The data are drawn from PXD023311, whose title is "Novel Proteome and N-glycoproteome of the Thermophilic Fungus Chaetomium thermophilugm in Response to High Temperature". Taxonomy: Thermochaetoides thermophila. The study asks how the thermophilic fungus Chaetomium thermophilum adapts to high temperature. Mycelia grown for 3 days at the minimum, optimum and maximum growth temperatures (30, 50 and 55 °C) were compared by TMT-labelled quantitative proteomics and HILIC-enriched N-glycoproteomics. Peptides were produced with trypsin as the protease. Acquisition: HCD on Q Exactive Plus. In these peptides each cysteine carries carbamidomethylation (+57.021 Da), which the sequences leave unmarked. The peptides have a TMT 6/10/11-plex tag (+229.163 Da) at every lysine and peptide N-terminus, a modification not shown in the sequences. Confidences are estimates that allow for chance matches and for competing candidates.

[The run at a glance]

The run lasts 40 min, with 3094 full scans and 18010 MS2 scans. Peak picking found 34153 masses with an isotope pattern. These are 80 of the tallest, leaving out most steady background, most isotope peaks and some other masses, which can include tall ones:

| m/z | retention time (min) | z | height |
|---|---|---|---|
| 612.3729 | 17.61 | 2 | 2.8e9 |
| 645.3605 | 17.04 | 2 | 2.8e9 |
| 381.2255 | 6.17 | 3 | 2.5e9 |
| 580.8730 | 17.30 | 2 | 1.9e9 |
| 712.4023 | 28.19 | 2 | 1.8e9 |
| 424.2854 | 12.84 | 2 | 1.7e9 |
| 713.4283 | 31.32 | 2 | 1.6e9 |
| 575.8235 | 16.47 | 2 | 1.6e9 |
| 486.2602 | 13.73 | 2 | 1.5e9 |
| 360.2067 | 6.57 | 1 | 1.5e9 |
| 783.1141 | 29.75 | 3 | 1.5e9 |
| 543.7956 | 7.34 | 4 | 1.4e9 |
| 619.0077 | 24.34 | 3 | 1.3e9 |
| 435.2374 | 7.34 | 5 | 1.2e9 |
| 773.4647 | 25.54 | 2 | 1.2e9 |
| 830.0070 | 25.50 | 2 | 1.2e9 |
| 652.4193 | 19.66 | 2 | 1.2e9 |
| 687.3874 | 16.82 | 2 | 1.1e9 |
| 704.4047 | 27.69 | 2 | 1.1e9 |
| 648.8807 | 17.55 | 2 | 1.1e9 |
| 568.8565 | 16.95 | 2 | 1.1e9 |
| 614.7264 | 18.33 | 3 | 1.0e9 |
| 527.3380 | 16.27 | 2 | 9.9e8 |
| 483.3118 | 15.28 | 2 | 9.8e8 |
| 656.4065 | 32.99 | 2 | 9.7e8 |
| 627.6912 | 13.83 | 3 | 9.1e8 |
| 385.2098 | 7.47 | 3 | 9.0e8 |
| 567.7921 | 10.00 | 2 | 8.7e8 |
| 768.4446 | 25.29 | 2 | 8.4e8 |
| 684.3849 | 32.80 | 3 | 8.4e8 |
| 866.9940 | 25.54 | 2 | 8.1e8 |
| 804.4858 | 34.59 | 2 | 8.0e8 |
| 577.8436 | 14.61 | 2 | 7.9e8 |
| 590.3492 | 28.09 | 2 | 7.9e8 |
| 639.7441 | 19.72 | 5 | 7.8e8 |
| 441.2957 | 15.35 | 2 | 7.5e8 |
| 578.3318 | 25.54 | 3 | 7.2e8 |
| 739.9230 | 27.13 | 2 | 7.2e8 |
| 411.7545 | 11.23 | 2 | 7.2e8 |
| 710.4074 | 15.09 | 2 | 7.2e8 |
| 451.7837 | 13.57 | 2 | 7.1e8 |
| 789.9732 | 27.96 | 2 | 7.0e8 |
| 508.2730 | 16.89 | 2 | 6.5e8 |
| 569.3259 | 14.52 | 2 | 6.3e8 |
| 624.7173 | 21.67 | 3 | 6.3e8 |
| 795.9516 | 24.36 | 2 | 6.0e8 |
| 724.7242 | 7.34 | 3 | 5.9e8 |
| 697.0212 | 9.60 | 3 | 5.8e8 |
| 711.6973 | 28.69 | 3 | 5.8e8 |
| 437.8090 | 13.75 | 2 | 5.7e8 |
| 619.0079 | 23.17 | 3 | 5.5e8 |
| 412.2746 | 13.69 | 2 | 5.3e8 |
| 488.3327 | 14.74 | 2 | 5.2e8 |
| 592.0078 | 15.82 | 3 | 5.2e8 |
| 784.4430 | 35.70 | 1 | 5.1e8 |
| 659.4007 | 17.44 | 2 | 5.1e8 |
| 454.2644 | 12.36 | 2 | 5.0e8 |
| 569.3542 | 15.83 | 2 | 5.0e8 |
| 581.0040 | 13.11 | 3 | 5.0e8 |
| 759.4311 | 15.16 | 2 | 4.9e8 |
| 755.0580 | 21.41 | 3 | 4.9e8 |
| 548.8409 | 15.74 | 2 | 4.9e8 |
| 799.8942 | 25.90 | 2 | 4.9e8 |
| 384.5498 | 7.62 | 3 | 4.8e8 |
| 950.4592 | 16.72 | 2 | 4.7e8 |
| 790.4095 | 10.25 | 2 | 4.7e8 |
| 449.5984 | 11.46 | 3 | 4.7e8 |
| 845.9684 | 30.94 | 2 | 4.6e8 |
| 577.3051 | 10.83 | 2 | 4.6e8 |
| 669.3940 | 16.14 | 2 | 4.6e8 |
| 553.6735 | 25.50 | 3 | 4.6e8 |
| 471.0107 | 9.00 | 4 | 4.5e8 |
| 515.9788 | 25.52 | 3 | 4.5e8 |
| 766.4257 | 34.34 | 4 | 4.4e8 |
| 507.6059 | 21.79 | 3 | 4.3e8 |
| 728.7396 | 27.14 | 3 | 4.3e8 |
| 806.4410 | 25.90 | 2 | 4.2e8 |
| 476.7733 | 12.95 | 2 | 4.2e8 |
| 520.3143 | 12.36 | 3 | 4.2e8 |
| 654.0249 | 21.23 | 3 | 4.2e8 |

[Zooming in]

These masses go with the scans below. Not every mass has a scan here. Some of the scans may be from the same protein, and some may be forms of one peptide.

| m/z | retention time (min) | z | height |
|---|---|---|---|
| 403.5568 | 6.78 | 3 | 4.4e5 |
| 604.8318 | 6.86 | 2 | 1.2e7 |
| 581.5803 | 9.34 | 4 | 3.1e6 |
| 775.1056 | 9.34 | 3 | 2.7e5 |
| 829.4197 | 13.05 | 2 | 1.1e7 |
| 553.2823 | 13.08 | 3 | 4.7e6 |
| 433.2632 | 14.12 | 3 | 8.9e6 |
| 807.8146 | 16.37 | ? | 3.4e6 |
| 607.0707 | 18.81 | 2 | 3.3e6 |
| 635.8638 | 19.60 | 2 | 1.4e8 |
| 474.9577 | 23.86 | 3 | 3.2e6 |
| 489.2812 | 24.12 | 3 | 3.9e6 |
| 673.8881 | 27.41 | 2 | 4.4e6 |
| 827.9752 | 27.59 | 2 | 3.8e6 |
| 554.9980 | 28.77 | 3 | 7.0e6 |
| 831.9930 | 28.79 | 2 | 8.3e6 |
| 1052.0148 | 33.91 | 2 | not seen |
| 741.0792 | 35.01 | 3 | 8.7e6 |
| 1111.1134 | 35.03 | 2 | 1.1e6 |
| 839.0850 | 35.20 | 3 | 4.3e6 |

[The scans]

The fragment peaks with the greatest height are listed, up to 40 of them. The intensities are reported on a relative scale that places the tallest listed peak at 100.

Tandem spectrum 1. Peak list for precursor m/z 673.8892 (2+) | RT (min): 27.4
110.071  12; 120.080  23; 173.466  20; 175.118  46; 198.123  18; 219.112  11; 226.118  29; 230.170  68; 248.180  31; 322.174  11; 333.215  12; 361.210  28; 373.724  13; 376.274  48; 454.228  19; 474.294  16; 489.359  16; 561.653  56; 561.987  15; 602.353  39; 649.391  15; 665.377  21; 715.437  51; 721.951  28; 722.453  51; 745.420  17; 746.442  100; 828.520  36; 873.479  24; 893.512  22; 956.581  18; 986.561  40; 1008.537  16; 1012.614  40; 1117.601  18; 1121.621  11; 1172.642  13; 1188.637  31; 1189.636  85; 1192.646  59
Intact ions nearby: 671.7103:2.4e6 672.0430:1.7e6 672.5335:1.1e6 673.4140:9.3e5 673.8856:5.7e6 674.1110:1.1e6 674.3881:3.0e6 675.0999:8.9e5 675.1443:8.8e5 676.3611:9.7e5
Ion assignments:
m/z 175.12: y1+
m/z 745.42: y6+
m/z 873.48: y7+
m/z 986.56: y8+
m/z 361.21: b1+
m/z 474.29: b2+
m/z 602.35: b3+
m/z 715.44: b4+
m/z 828.52: b5+
m/z 956.58: b6+
m/z 1172.64: b8+
m/z 333.22: a1+
m/z 665.38: precursor-NH3++
m/z 230.17: cleaved tag
Proposed peptides:
1. MLQLLQSER [90%]

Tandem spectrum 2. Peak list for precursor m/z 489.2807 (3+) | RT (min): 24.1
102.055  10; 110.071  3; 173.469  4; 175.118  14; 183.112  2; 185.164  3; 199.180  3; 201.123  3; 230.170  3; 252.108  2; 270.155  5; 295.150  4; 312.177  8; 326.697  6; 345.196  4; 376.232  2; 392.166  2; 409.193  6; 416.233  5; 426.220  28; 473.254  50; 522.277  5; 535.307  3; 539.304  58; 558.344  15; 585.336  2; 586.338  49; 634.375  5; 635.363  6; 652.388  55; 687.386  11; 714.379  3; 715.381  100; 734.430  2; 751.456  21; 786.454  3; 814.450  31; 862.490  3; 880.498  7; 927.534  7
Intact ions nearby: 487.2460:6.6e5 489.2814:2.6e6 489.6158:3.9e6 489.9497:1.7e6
Ion assignments:
m/z 175.12: y1+
m/z 312.18: y2+
m/z 426.22: y3+
m/z 539.30: y4+
m/z 270.16: y4++
m/z 652.39: y5+
m/z 326.70: y5++
m/z 751.46: y6+
m/z 376.23: y6++
m/z 880.50: y7+
m/z 345.20: b1+
m/z 416.23: b2+
m/z 473.25: b3+
m/z 586.34: b4+
m/z 715.38: b5+
m/z 814.45: b6+
m/z 927.53: b7+
m/z 295.15: y2-NH3+
m/z 409.19: y3-NH3+
m/z 522.28: y4-NH3+
m/z 635.36: y5-NH3+
m/z 734.43: y6-NH3+
m/z 862.49: y7-H2O+
m/z 558.34: a4+
m/z 687.39: a5+
m/z 786.45: a6+
m/z 252.11: int. NH
m/z 102.06: immonium E
m/z 110.07: immonium H
m/z 230.17: cleaved tag
Proposed peptides:
1. DAGLEVLLNHR [99%]

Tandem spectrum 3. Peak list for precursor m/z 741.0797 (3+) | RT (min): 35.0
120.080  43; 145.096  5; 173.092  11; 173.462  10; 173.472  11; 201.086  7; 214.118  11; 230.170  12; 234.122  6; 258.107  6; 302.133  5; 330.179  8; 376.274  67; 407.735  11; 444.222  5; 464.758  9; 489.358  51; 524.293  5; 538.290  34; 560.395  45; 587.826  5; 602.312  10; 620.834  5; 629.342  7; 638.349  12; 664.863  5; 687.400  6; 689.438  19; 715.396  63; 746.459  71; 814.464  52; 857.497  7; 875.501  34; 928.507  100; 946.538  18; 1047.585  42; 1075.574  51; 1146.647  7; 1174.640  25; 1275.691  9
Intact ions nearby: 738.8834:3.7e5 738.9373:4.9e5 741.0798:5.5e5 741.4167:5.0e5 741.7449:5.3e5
Ion assignments:
m/z 376.27: y1+
m/z 489.36: y2+
m/z 560.40: y3+
m/z 689.44: y4+
m/z 746.46: y5+
m/z 875.50: y6+
m/z 946.54: y7+
m/z 1047.59: y8+
m/z 524.29: y8++
m/z 1146.65: y9+
m/z 602.31: b3+
m/z 715.40: b4+
m/z 814.46: b5+
m/z 928.51: b6+
m/z 1075.57: b7+
m/z 1174.64: b8+
m/z 1275.69: b9+
m/z 857.50: y6-H2O+
m/z 687.40: a4+
m/z 145.10: int. TA-CO
m/z 173.09: int. TA
m/z 201.09: int. AE
m/z 214.12: int. VN
m/z 258.11: int. AEG
m/z 302.13: int. TAE
m/z 120.08: immonium F
m/z 230.17: cleaved tag
Proposed peptides:
1. EWGLVNFVTAEGEALK [99%]

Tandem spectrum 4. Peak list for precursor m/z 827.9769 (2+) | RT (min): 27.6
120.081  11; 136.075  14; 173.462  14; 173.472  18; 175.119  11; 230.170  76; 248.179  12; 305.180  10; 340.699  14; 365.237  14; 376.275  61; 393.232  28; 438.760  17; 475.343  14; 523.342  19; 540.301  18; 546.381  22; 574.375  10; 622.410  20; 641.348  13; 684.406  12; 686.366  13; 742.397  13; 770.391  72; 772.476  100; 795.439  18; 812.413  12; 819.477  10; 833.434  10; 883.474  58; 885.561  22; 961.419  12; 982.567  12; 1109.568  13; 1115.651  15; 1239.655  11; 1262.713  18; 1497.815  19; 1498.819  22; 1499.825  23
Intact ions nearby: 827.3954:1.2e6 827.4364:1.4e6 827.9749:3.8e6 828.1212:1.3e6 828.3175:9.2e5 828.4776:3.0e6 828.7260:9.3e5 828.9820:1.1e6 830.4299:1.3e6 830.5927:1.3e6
Ion assignments:
m/z 376.28: y1+
m/z 475.34: y2+
m/z 546.38: y3+
m/z 772.48: y5+
m/z 885.56: y6+
m/z 1115.65: y8+
m/z 1262.71: y9+
m/z 393.23: b1+
m/z 540.30: b2+
m/z 641.35: b3+
m/z 770.39: b4+
m/z 883.47: b5+
m/z 1109.57: b7+
m/z 365.24: a1+
m/z 742.40: a4+
m/z 120.08: immonium F
m/z 136.08: immonium Y
m/z 230.17: cleaved tag
Proposed peptides:
1. YFTELPEAVK [99%]

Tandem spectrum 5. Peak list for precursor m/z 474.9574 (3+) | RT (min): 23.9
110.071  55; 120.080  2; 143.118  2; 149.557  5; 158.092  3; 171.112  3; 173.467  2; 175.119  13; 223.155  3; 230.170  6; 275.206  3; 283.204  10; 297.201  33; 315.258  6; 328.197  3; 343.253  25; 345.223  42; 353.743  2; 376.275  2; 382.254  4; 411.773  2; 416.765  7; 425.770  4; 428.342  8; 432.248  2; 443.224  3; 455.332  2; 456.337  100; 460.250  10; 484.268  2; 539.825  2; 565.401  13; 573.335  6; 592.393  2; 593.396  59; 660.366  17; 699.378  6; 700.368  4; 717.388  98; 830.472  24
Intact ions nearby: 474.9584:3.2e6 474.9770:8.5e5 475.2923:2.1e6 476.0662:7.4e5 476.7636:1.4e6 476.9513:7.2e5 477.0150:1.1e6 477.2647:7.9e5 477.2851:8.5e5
Ion assignments:
m/z 175.12: y1+
m/z 345.22: y3+
m/z 460.25: y4+
m/z 573.34: y5+
m/z 660.37: y6+
m/z 717.39: y7+
m/z 830.47: y8+
m/z 484.27: y9++
m/z 343.25: b1+
m/z 456.34: b2+
m/z 593.40: b3+
m/z 297.20: b3++
m/z 353.74: b4++
m/z 382.25: b5++
m/z 425.77: b6++
m/z 539.83: b8++
m/z 158.09: y1-NH3+
m/z 328.20: y3-NH3+
m/z 443.22: y4-NH3+
m/z 699.38: y7-H2O+
m/z 416.77: b6-H2O++
m/z 315.26: a1+
m/z 428.34: a2+
m/z 565.40: a3+
m/z 143.12: int. IG-CO
m/z 171.11: int. IG
m/z 110.07: immonium H
m/z 230.17: cleaved tag
Proposed peptides:
1. LIHIGSIDGIR [99%]

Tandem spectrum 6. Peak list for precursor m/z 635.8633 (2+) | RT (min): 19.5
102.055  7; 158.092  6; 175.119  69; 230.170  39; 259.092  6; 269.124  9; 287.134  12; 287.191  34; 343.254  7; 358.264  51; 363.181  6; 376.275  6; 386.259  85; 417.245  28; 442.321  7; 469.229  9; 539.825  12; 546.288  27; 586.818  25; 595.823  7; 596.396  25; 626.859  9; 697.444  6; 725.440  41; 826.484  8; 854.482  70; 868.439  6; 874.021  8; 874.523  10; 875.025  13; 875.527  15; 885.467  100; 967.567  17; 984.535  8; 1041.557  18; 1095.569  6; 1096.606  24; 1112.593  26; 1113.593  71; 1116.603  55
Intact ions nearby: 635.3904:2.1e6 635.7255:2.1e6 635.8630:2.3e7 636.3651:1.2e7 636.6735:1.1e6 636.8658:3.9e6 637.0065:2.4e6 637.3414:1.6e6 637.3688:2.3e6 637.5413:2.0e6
Ion assignments:
m/z 175.12: y1+
m/z 417.25: y3+
m/z 546.29: y4+
m/z 885.47: y7+
m/z 984.54: y8+
m/z 287.19: b1+
m/z 386.26: b2+
m/z 596.40: b4+
m/z 725.44: b5+
m/z 854.48: b6+
m/z 967.57: b7+
m/z 1096.61: b8+
m/z 158.09: y1-NH3+
m/z 287.13: y2-NH3+
m/z 868.44: y7-NH3+
m/z 358.26: a2+
m/z 697.44: a5+
m/z 826.48: a6+
m/z 626.86: precursor-H2O++
m/z 259.09: int. EE
m/z 469.23: int. PIEE
m/z 102.06: immonium E
m/z 230.17: cleaved tag
Proposed peptides:
1. GVPIEEIER [99%]

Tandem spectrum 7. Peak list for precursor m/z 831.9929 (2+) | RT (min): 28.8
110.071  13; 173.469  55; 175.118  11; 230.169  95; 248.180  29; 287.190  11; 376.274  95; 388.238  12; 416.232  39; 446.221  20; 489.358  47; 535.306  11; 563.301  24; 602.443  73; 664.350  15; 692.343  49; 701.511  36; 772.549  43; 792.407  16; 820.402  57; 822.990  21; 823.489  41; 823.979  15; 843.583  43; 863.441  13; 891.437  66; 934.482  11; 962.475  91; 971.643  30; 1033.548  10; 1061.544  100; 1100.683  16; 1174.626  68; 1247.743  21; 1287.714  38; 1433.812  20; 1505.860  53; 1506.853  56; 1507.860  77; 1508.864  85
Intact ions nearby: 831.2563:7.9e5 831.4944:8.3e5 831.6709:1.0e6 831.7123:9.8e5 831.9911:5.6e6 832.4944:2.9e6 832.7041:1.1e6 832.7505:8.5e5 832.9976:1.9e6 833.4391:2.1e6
Ion assignments:
m/z 376.27: y1+
m/z 489.36: y2+
m/z 602.44: y3+
m/z 701.51: y4+
m/z 772.55: y5+
m/z 843.58: y6+
m/z 971.64: y7+
m/z 1100.68: y8+
m/z 1247.74: y9+
m/z 287.19: b1+
m/z 416.23: b2+
m/z 563.30: b3+
m/z 692.34: b4+
m/z 820.40: b5+
m/z 891.44: b6+
m/z 962.48: b7+
m/z 1061.54: b8+
m/z 1174.63: b9+
m/z 1287.71: b10+
m/z 388.24: a2+
m/z 535.31: a3+
m/z 664.35: a4+
m/z 792.41: a5+
m/z 863.44: a6+
m/z 934.48: a7+
m/z 1033.55: a8+
m/z 822.99: precursor-H2O++
m/z 230.17: cleaved tag
Proposed peptides:
1. GEFEQAAVLLK [99%]

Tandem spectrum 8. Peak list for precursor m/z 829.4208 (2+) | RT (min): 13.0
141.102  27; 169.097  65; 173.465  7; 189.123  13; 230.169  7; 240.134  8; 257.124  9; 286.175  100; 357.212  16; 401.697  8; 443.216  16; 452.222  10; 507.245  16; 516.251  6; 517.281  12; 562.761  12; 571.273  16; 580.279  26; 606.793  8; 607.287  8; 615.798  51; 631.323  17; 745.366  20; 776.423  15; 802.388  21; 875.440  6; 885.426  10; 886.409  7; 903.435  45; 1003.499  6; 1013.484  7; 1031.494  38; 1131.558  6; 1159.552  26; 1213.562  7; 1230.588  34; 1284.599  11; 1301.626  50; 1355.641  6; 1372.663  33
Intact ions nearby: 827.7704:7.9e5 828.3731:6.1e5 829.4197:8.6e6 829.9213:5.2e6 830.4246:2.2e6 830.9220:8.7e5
Ion assignments:
m/z 189.12: y2+
m/z 286.18: y3+
m/z 357.21: y4+
m/z 517.28: b3+
m/z 631.32: b4+
m/z 745.37: b5+
m/z 802.39: b6+
m/z 903.44: b7+
m/z 1031.49: b8+
m/z 1159.55: b9+
m/z 1230.59: b10+
m/z 1301.63: b11+
m/z 1372.66: b12+
m/z 885.43: b7-H2O+
m/z 886.41: b7-NH3+
m/z 1013.48: b8-H2O+
m/z 1213.56: b10-NH3+
m/z 1284.60: b11-NH3+
m/z 1355.64: b12-NH3+
m/z 875.44: a7+
m/z 1003.50: a8+
m/z 1131.56: a9+
m/z 141.10: int. AP-CO
m/z 169.10: int. AP
m/z 240.13: int. AAP
m/z 257.12: int. QQ
m/z 230.17: cleaved tag
Proposed peptides:
1. DTANNGTQQAAAPAV [99%]

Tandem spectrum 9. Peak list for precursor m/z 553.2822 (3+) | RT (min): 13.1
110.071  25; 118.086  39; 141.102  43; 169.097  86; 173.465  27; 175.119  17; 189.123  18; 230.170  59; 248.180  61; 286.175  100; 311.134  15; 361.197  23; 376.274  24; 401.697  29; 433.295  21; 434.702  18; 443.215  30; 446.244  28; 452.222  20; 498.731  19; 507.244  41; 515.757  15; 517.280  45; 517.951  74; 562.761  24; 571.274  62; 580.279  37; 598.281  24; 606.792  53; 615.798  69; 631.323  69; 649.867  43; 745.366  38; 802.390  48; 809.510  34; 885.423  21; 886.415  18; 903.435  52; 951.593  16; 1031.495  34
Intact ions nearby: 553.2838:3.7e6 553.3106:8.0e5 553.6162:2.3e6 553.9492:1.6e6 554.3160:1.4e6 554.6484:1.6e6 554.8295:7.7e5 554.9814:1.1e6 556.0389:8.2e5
Same neutral mass as scan 8, in a different charge state and at about the same time. Recurring here: that scan's b3+, b4+, b5+, b6+, b7+, b8+, y2+ and y3+.
Ion assignments:
m/z 118.09: y1+
m/z 189.12: y2+
m/z 286.18: y3+
m/z 446.24: b2+
m/z 517.28: b3+
m/z 631.32: b4+
m/z 745.37: b5+
m/z 802.39: b6+
m/z 903.44: b7+
m/z 1031.50: b8+
m/z 885.42: b7-H2O+
m/z 886.42: b7-NH3+
m/z 230.17: cleaved tag
Proposed peptides:
1. DTANNGTQQAAAPAV [99%]

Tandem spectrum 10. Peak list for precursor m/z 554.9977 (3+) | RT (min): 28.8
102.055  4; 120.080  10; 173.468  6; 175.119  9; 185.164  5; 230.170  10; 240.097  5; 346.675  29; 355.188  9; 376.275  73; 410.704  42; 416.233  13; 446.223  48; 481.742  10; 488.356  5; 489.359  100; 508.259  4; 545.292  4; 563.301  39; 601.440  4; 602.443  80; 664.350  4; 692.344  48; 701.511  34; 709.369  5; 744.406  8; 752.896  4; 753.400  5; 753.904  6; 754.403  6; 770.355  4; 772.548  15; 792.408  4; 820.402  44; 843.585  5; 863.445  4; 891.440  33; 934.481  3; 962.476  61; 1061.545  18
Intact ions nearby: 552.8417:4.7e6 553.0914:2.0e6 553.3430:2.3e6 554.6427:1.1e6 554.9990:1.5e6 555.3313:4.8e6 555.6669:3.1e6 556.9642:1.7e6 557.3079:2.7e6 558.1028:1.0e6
Same neutral mass as scan 7, at another charge and at about the same time. The peaks in common include that scan's b7+, b8+, y1+, y2+, y3+, y4+, y5+ and y6+.
Ion assignments:
m/z 376.28: y1+
m/z 489.36: y2+
m/z 602.44: y3+
m/z 701.51: y4+
m/z 772.55: y5+
m/z 843.59: y6+
m/z 416.23: b2+
m/z 563.30: b3+
m/z 692.34: b4+
m/z 820.40: b5+
m/z 891.44: b6+
m/z 962.48: b7+
m/z 1061.55: b8+
m/z 545.29: b3-H2O+
m/z 664.35: a4+
m/z 792.41: a5+
m/z 863.45: a6+
m/z 934.48: a7+
m/z 102.06: immonium E
m/z 120.08: immonium F
m/z 230.17: cleaved tag
Proposed peptides:
1. GEFEQAAVLLK [99%]

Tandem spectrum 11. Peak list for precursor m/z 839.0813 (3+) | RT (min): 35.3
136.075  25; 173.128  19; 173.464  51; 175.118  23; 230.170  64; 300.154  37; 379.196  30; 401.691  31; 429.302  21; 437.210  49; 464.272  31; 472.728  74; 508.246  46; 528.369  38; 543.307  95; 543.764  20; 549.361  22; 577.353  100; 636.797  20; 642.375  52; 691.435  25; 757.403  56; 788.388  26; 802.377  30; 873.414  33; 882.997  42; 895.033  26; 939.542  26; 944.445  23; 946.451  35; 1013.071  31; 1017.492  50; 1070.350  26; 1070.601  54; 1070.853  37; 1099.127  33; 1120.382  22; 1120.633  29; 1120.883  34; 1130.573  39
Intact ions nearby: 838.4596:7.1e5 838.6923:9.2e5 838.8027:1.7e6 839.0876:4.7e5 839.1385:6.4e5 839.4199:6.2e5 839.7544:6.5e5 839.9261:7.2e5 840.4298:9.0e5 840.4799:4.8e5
Ion assignments:
m/z 175.12: y1+
m/z 788.39: y8+
m/z 946.45: y10+
m/z 1017.49: y11+
m/z 1130.57: y12+
m/z 802.38: b6+
m/z 873.41: b7+
m/z 944.45: b8+
m/z 230.17: cleaved tag
Proposed peptides:
1. EDDAAAAAAADAIIASAAAEAEAAR [90%]

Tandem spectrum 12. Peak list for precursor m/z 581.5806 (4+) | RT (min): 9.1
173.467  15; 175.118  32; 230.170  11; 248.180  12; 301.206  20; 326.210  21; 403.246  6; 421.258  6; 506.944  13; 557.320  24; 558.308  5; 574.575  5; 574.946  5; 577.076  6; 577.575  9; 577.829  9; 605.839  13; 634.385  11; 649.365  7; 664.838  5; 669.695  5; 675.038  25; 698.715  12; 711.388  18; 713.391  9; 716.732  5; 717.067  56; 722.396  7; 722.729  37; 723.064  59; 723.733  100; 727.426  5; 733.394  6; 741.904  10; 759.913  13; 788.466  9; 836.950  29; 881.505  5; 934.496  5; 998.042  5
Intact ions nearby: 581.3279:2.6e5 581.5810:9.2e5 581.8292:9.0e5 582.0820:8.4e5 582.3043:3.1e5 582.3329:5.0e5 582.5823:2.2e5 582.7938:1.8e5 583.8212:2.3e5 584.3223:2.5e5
Ion assignments:
m/z 175.12: y1+
m/z 421.26: y5++
m/z 711.39: y11++
m/z 759.91: y12++
m/z 506.94: y12+++
m/z 836.95: y14++
m/z 558.31: y14+++
m/z 675.04: y17+++
m/z 301.21: b1+
m/z 326.21: b4++
m/z 403.25: b6++
m/z 557.32: b9++
m/z 649.37: b11++
m/z 713.39: b12++
m/z 741.90: b13++
m/z 717.07: b17+++
m/z 727.43: y4-NH3+
m/z 881.51: y6-NH3+
m/z 634.39: b4-NH3+
m/z 788.47: b6-NH3+
m/z 733.39: b13-NH3++
m/z 577.08: precursor-H2O++++
m/z 230.17: cleaved tag
Proposed peptides:
1. APPRPGPPNPSQGPPKDR [99%]

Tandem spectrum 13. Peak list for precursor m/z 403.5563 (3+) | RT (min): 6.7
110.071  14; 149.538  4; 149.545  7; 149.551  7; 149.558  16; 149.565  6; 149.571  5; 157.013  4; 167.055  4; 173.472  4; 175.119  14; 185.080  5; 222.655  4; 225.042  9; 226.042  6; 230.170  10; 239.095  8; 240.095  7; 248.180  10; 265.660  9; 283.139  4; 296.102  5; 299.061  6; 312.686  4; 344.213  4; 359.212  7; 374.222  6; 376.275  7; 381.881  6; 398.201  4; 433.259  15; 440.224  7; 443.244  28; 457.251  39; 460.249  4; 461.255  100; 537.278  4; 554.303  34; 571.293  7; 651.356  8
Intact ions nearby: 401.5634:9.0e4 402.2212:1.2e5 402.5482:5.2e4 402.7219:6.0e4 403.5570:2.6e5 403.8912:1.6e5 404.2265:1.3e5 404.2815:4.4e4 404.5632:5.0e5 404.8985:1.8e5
Ion assignments:
m/z 175.12: y1+
m/z 457.25: y5+
m/z 554.30: y6+
m/z 651.36: y7+
m/z 374.22: b2+
m/z 461.26: b3+
m/z 440.22: y5-NH3+
m/z 537.28: y6-NH3+
m/z 443.24: b3-H2O+
m/z 433.26: a3+
m/z 283.14: int. PGGA
m/z 230.17: cleaved tag
Proposed peptides:
1. GSSPPPPGGAR [99%]

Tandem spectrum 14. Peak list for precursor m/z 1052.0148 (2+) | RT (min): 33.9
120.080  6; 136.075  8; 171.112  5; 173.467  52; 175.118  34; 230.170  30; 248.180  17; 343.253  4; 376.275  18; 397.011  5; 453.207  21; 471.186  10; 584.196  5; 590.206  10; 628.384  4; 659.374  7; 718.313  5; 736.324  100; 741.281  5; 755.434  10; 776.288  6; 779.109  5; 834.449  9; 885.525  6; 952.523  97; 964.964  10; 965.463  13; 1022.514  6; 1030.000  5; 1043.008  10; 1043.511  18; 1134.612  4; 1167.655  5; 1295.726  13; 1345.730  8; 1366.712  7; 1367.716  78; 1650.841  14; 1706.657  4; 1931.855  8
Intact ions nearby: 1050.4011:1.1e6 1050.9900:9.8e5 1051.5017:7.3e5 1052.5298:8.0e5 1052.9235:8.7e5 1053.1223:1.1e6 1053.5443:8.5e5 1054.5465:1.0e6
Ion assignments: no ion series assigned
Proposed peptides: no confident match

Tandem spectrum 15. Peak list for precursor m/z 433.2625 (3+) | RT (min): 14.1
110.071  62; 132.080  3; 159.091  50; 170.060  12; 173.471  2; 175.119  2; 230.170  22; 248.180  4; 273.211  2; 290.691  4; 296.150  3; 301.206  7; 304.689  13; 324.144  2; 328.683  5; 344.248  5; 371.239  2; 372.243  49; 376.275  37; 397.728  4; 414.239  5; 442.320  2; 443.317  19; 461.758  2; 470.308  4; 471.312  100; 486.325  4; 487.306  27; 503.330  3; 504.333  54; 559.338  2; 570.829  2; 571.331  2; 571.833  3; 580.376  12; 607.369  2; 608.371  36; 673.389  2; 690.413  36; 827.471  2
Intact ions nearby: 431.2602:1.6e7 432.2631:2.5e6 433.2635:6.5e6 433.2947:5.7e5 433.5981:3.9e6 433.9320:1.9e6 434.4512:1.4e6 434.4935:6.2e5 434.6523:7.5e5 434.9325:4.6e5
Ion assignments:
m/z 376.28: y1+
m/z 504.33: y2+
m/z 690.41: y3+
m/z 827.47: y4+
m/z 414.24: y4++
m/z 301.21: b1+
m/z 372.24: b2+
m/z 471.31: b3+
m/z 608.37: b4+
m/z 304.69: b4++
m/z 397.73: b5++
m/z 461.76: b6++
m/z 486.33: y2-H2O+
m/z 487.31: y2-NH3+
m/z 673.39: y3-NH3+
m/z 273.21: a1+
m/z 344.25: a2+
m/z 443.32: a3+
m/z 580.38: a4+
m/z 296.15: int. HW-CO
m/z 324.14: int. HW
m/z 110.07: immonium H
m/z 159.09: immonium W
m/z 230.17: cleaved tag
Proposed peptides:
1. AAVHWQK [99%]

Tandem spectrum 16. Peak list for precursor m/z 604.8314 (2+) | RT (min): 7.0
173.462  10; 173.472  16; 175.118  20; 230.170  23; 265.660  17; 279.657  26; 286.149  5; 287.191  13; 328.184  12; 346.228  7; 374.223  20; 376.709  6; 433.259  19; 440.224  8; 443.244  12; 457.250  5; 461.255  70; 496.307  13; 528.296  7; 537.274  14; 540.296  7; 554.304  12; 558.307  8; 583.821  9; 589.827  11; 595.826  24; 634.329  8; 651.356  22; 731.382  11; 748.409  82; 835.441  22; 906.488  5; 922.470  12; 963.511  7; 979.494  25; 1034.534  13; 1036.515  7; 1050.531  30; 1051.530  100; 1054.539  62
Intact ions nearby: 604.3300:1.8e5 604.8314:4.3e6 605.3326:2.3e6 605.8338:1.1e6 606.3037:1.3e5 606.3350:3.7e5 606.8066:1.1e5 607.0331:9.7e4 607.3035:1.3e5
Same neutral mass as scan 13, in a different charge state and at about the same time. The peaks in common include scan 13's b2+, b3+, y1+, y5+, y6+ and y7+.
Ion assignments:
m/z 175.12: y1+
m/z 457.25: y5+
m/z 554.30: y6+
m/z 651.36: y7+
m/z 748.41: y8+
m/z 835.44: y9+
m/z 922.47: y10+
m/z 287.19: b1+
m/z 374.22: b2+
m/z 461.26: b3+
m/z 558.31: b4+
m/z 906.49: b8+
m/z 963.51: b9+
m/z 286.15: y3-NH3+
m/z 440.22: y5-NH3+
m/z 537.27: y6-NH3+
m/z 634.33: y7-NH3+
m/z 731.38: y8-NH3+
m/z 443.24: b3-H2O+
m/z 540.30: b4-H2O+
m/z 346.23: a2+
m/z 433.26: a3+
m/z 595.83: precursor-H2O++
m/z 230.17: cleaved tag
Proposed peptides:
1. GSSPPPPGGAR [99%]

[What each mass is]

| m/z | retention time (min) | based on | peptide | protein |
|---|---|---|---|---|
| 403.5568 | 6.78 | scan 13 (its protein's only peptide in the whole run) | GSSPPPPGGAR | Uncharacterized protein (G0SCD9) (rests on one peptide) |
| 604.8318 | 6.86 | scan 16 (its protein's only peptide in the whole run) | GSSPPPPGGAR | Uncharacterized protein (G0SCD9) (rests on one peptide) |
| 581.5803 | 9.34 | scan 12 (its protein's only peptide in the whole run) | APPRPGPPNPSQGPPKDR | Protein PAL1 (G0RZX4) (rests on one peptide) |
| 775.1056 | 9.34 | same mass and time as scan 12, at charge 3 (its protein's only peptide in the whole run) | APPRPGPPNPSQGPPKDR | Protein PAL1 (G0RZX4) (rests on one peptide) |
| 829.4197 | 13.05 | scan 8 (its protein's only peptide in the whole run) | DTANNGTQQAAAPAV | Uncharacterized protein (G0S1G8) (rests on one peptide) |
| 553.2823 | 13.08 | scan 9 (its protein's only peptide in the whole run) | DTANNGTQQAAAPAV | Uncharacterized protein (G0S1G8) (rests on one peptide) |
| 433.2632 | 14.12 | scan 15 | AAVHWQK | Signal recognition particle subunit SRP72 (G0S7U1) |
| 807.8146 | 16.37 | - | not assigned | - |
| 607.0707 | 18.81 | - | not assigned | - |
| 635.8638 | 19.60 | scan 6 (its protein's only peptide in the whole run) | GVPIEEIER | Glycerol-3-phosphate dehydrogenase [NAD(+)] (G0SC59) (rests on one peptide) |
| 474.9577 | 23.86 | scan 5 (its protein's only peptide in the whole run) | LIHIGSIDGIR | Reductase-like protein (G0SDF3) (rests on one peptide) |
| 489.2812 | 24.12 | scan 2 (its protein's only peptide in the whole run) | DAGLEVLLNHR | Putative FAD binding protein (G0SAS8) (rests on one peptide) |
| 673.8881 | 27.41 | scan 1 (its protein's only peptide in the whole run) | MLQLLQSER | Mediator of RNA polymerase II transcription subunit 31 (G0S1W4) (rests on one peptide) |
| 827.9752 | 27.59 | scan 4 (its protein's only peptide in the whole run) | YFTELPEAVK | Putative rho guanyl-nucleotide exchange factor (G0S7M6) (rests on one peptide) |
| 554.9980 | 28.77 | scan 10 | GEFEQAAVLLK | Signal recognition particle subunit SRP72 (G0S7U1) |
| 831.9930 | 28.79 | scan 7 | GEFEQAAVLLK | Signal recognition particle subunit SRP72 (G0S7U1) |
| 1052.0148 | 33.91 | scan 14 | not assigned | - |
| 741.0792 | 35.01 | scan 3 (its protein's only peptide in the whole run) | EWGLVNFVTAEGEALK | Enoyl-CoA hydratase-like protein (G0S6S3) (rests on one peptide) |
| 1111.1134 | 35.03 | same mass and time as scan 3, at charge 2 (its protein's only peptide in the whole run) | EWGLVNFVTAEGEALK | Enoyl-CoA hydratase-like protein (G0S6S3) (rests on one peptide) |
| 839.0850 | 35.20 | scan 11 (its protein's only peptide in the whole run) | EDDAAAAAAADAIIASAAAEAEAAR | Putative pre-mRNA splicing protein (G0S847) (rests on one peptide) |

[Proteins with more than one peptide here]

- Scans 7, 10 and 15: 2 peptides of Signal recognition particle subunit SRP72 (CTHT_0028810, G0S7U1, Chaetomium thermophilum). These scans cover residues 200-210 and 455-461 of its 682 residues.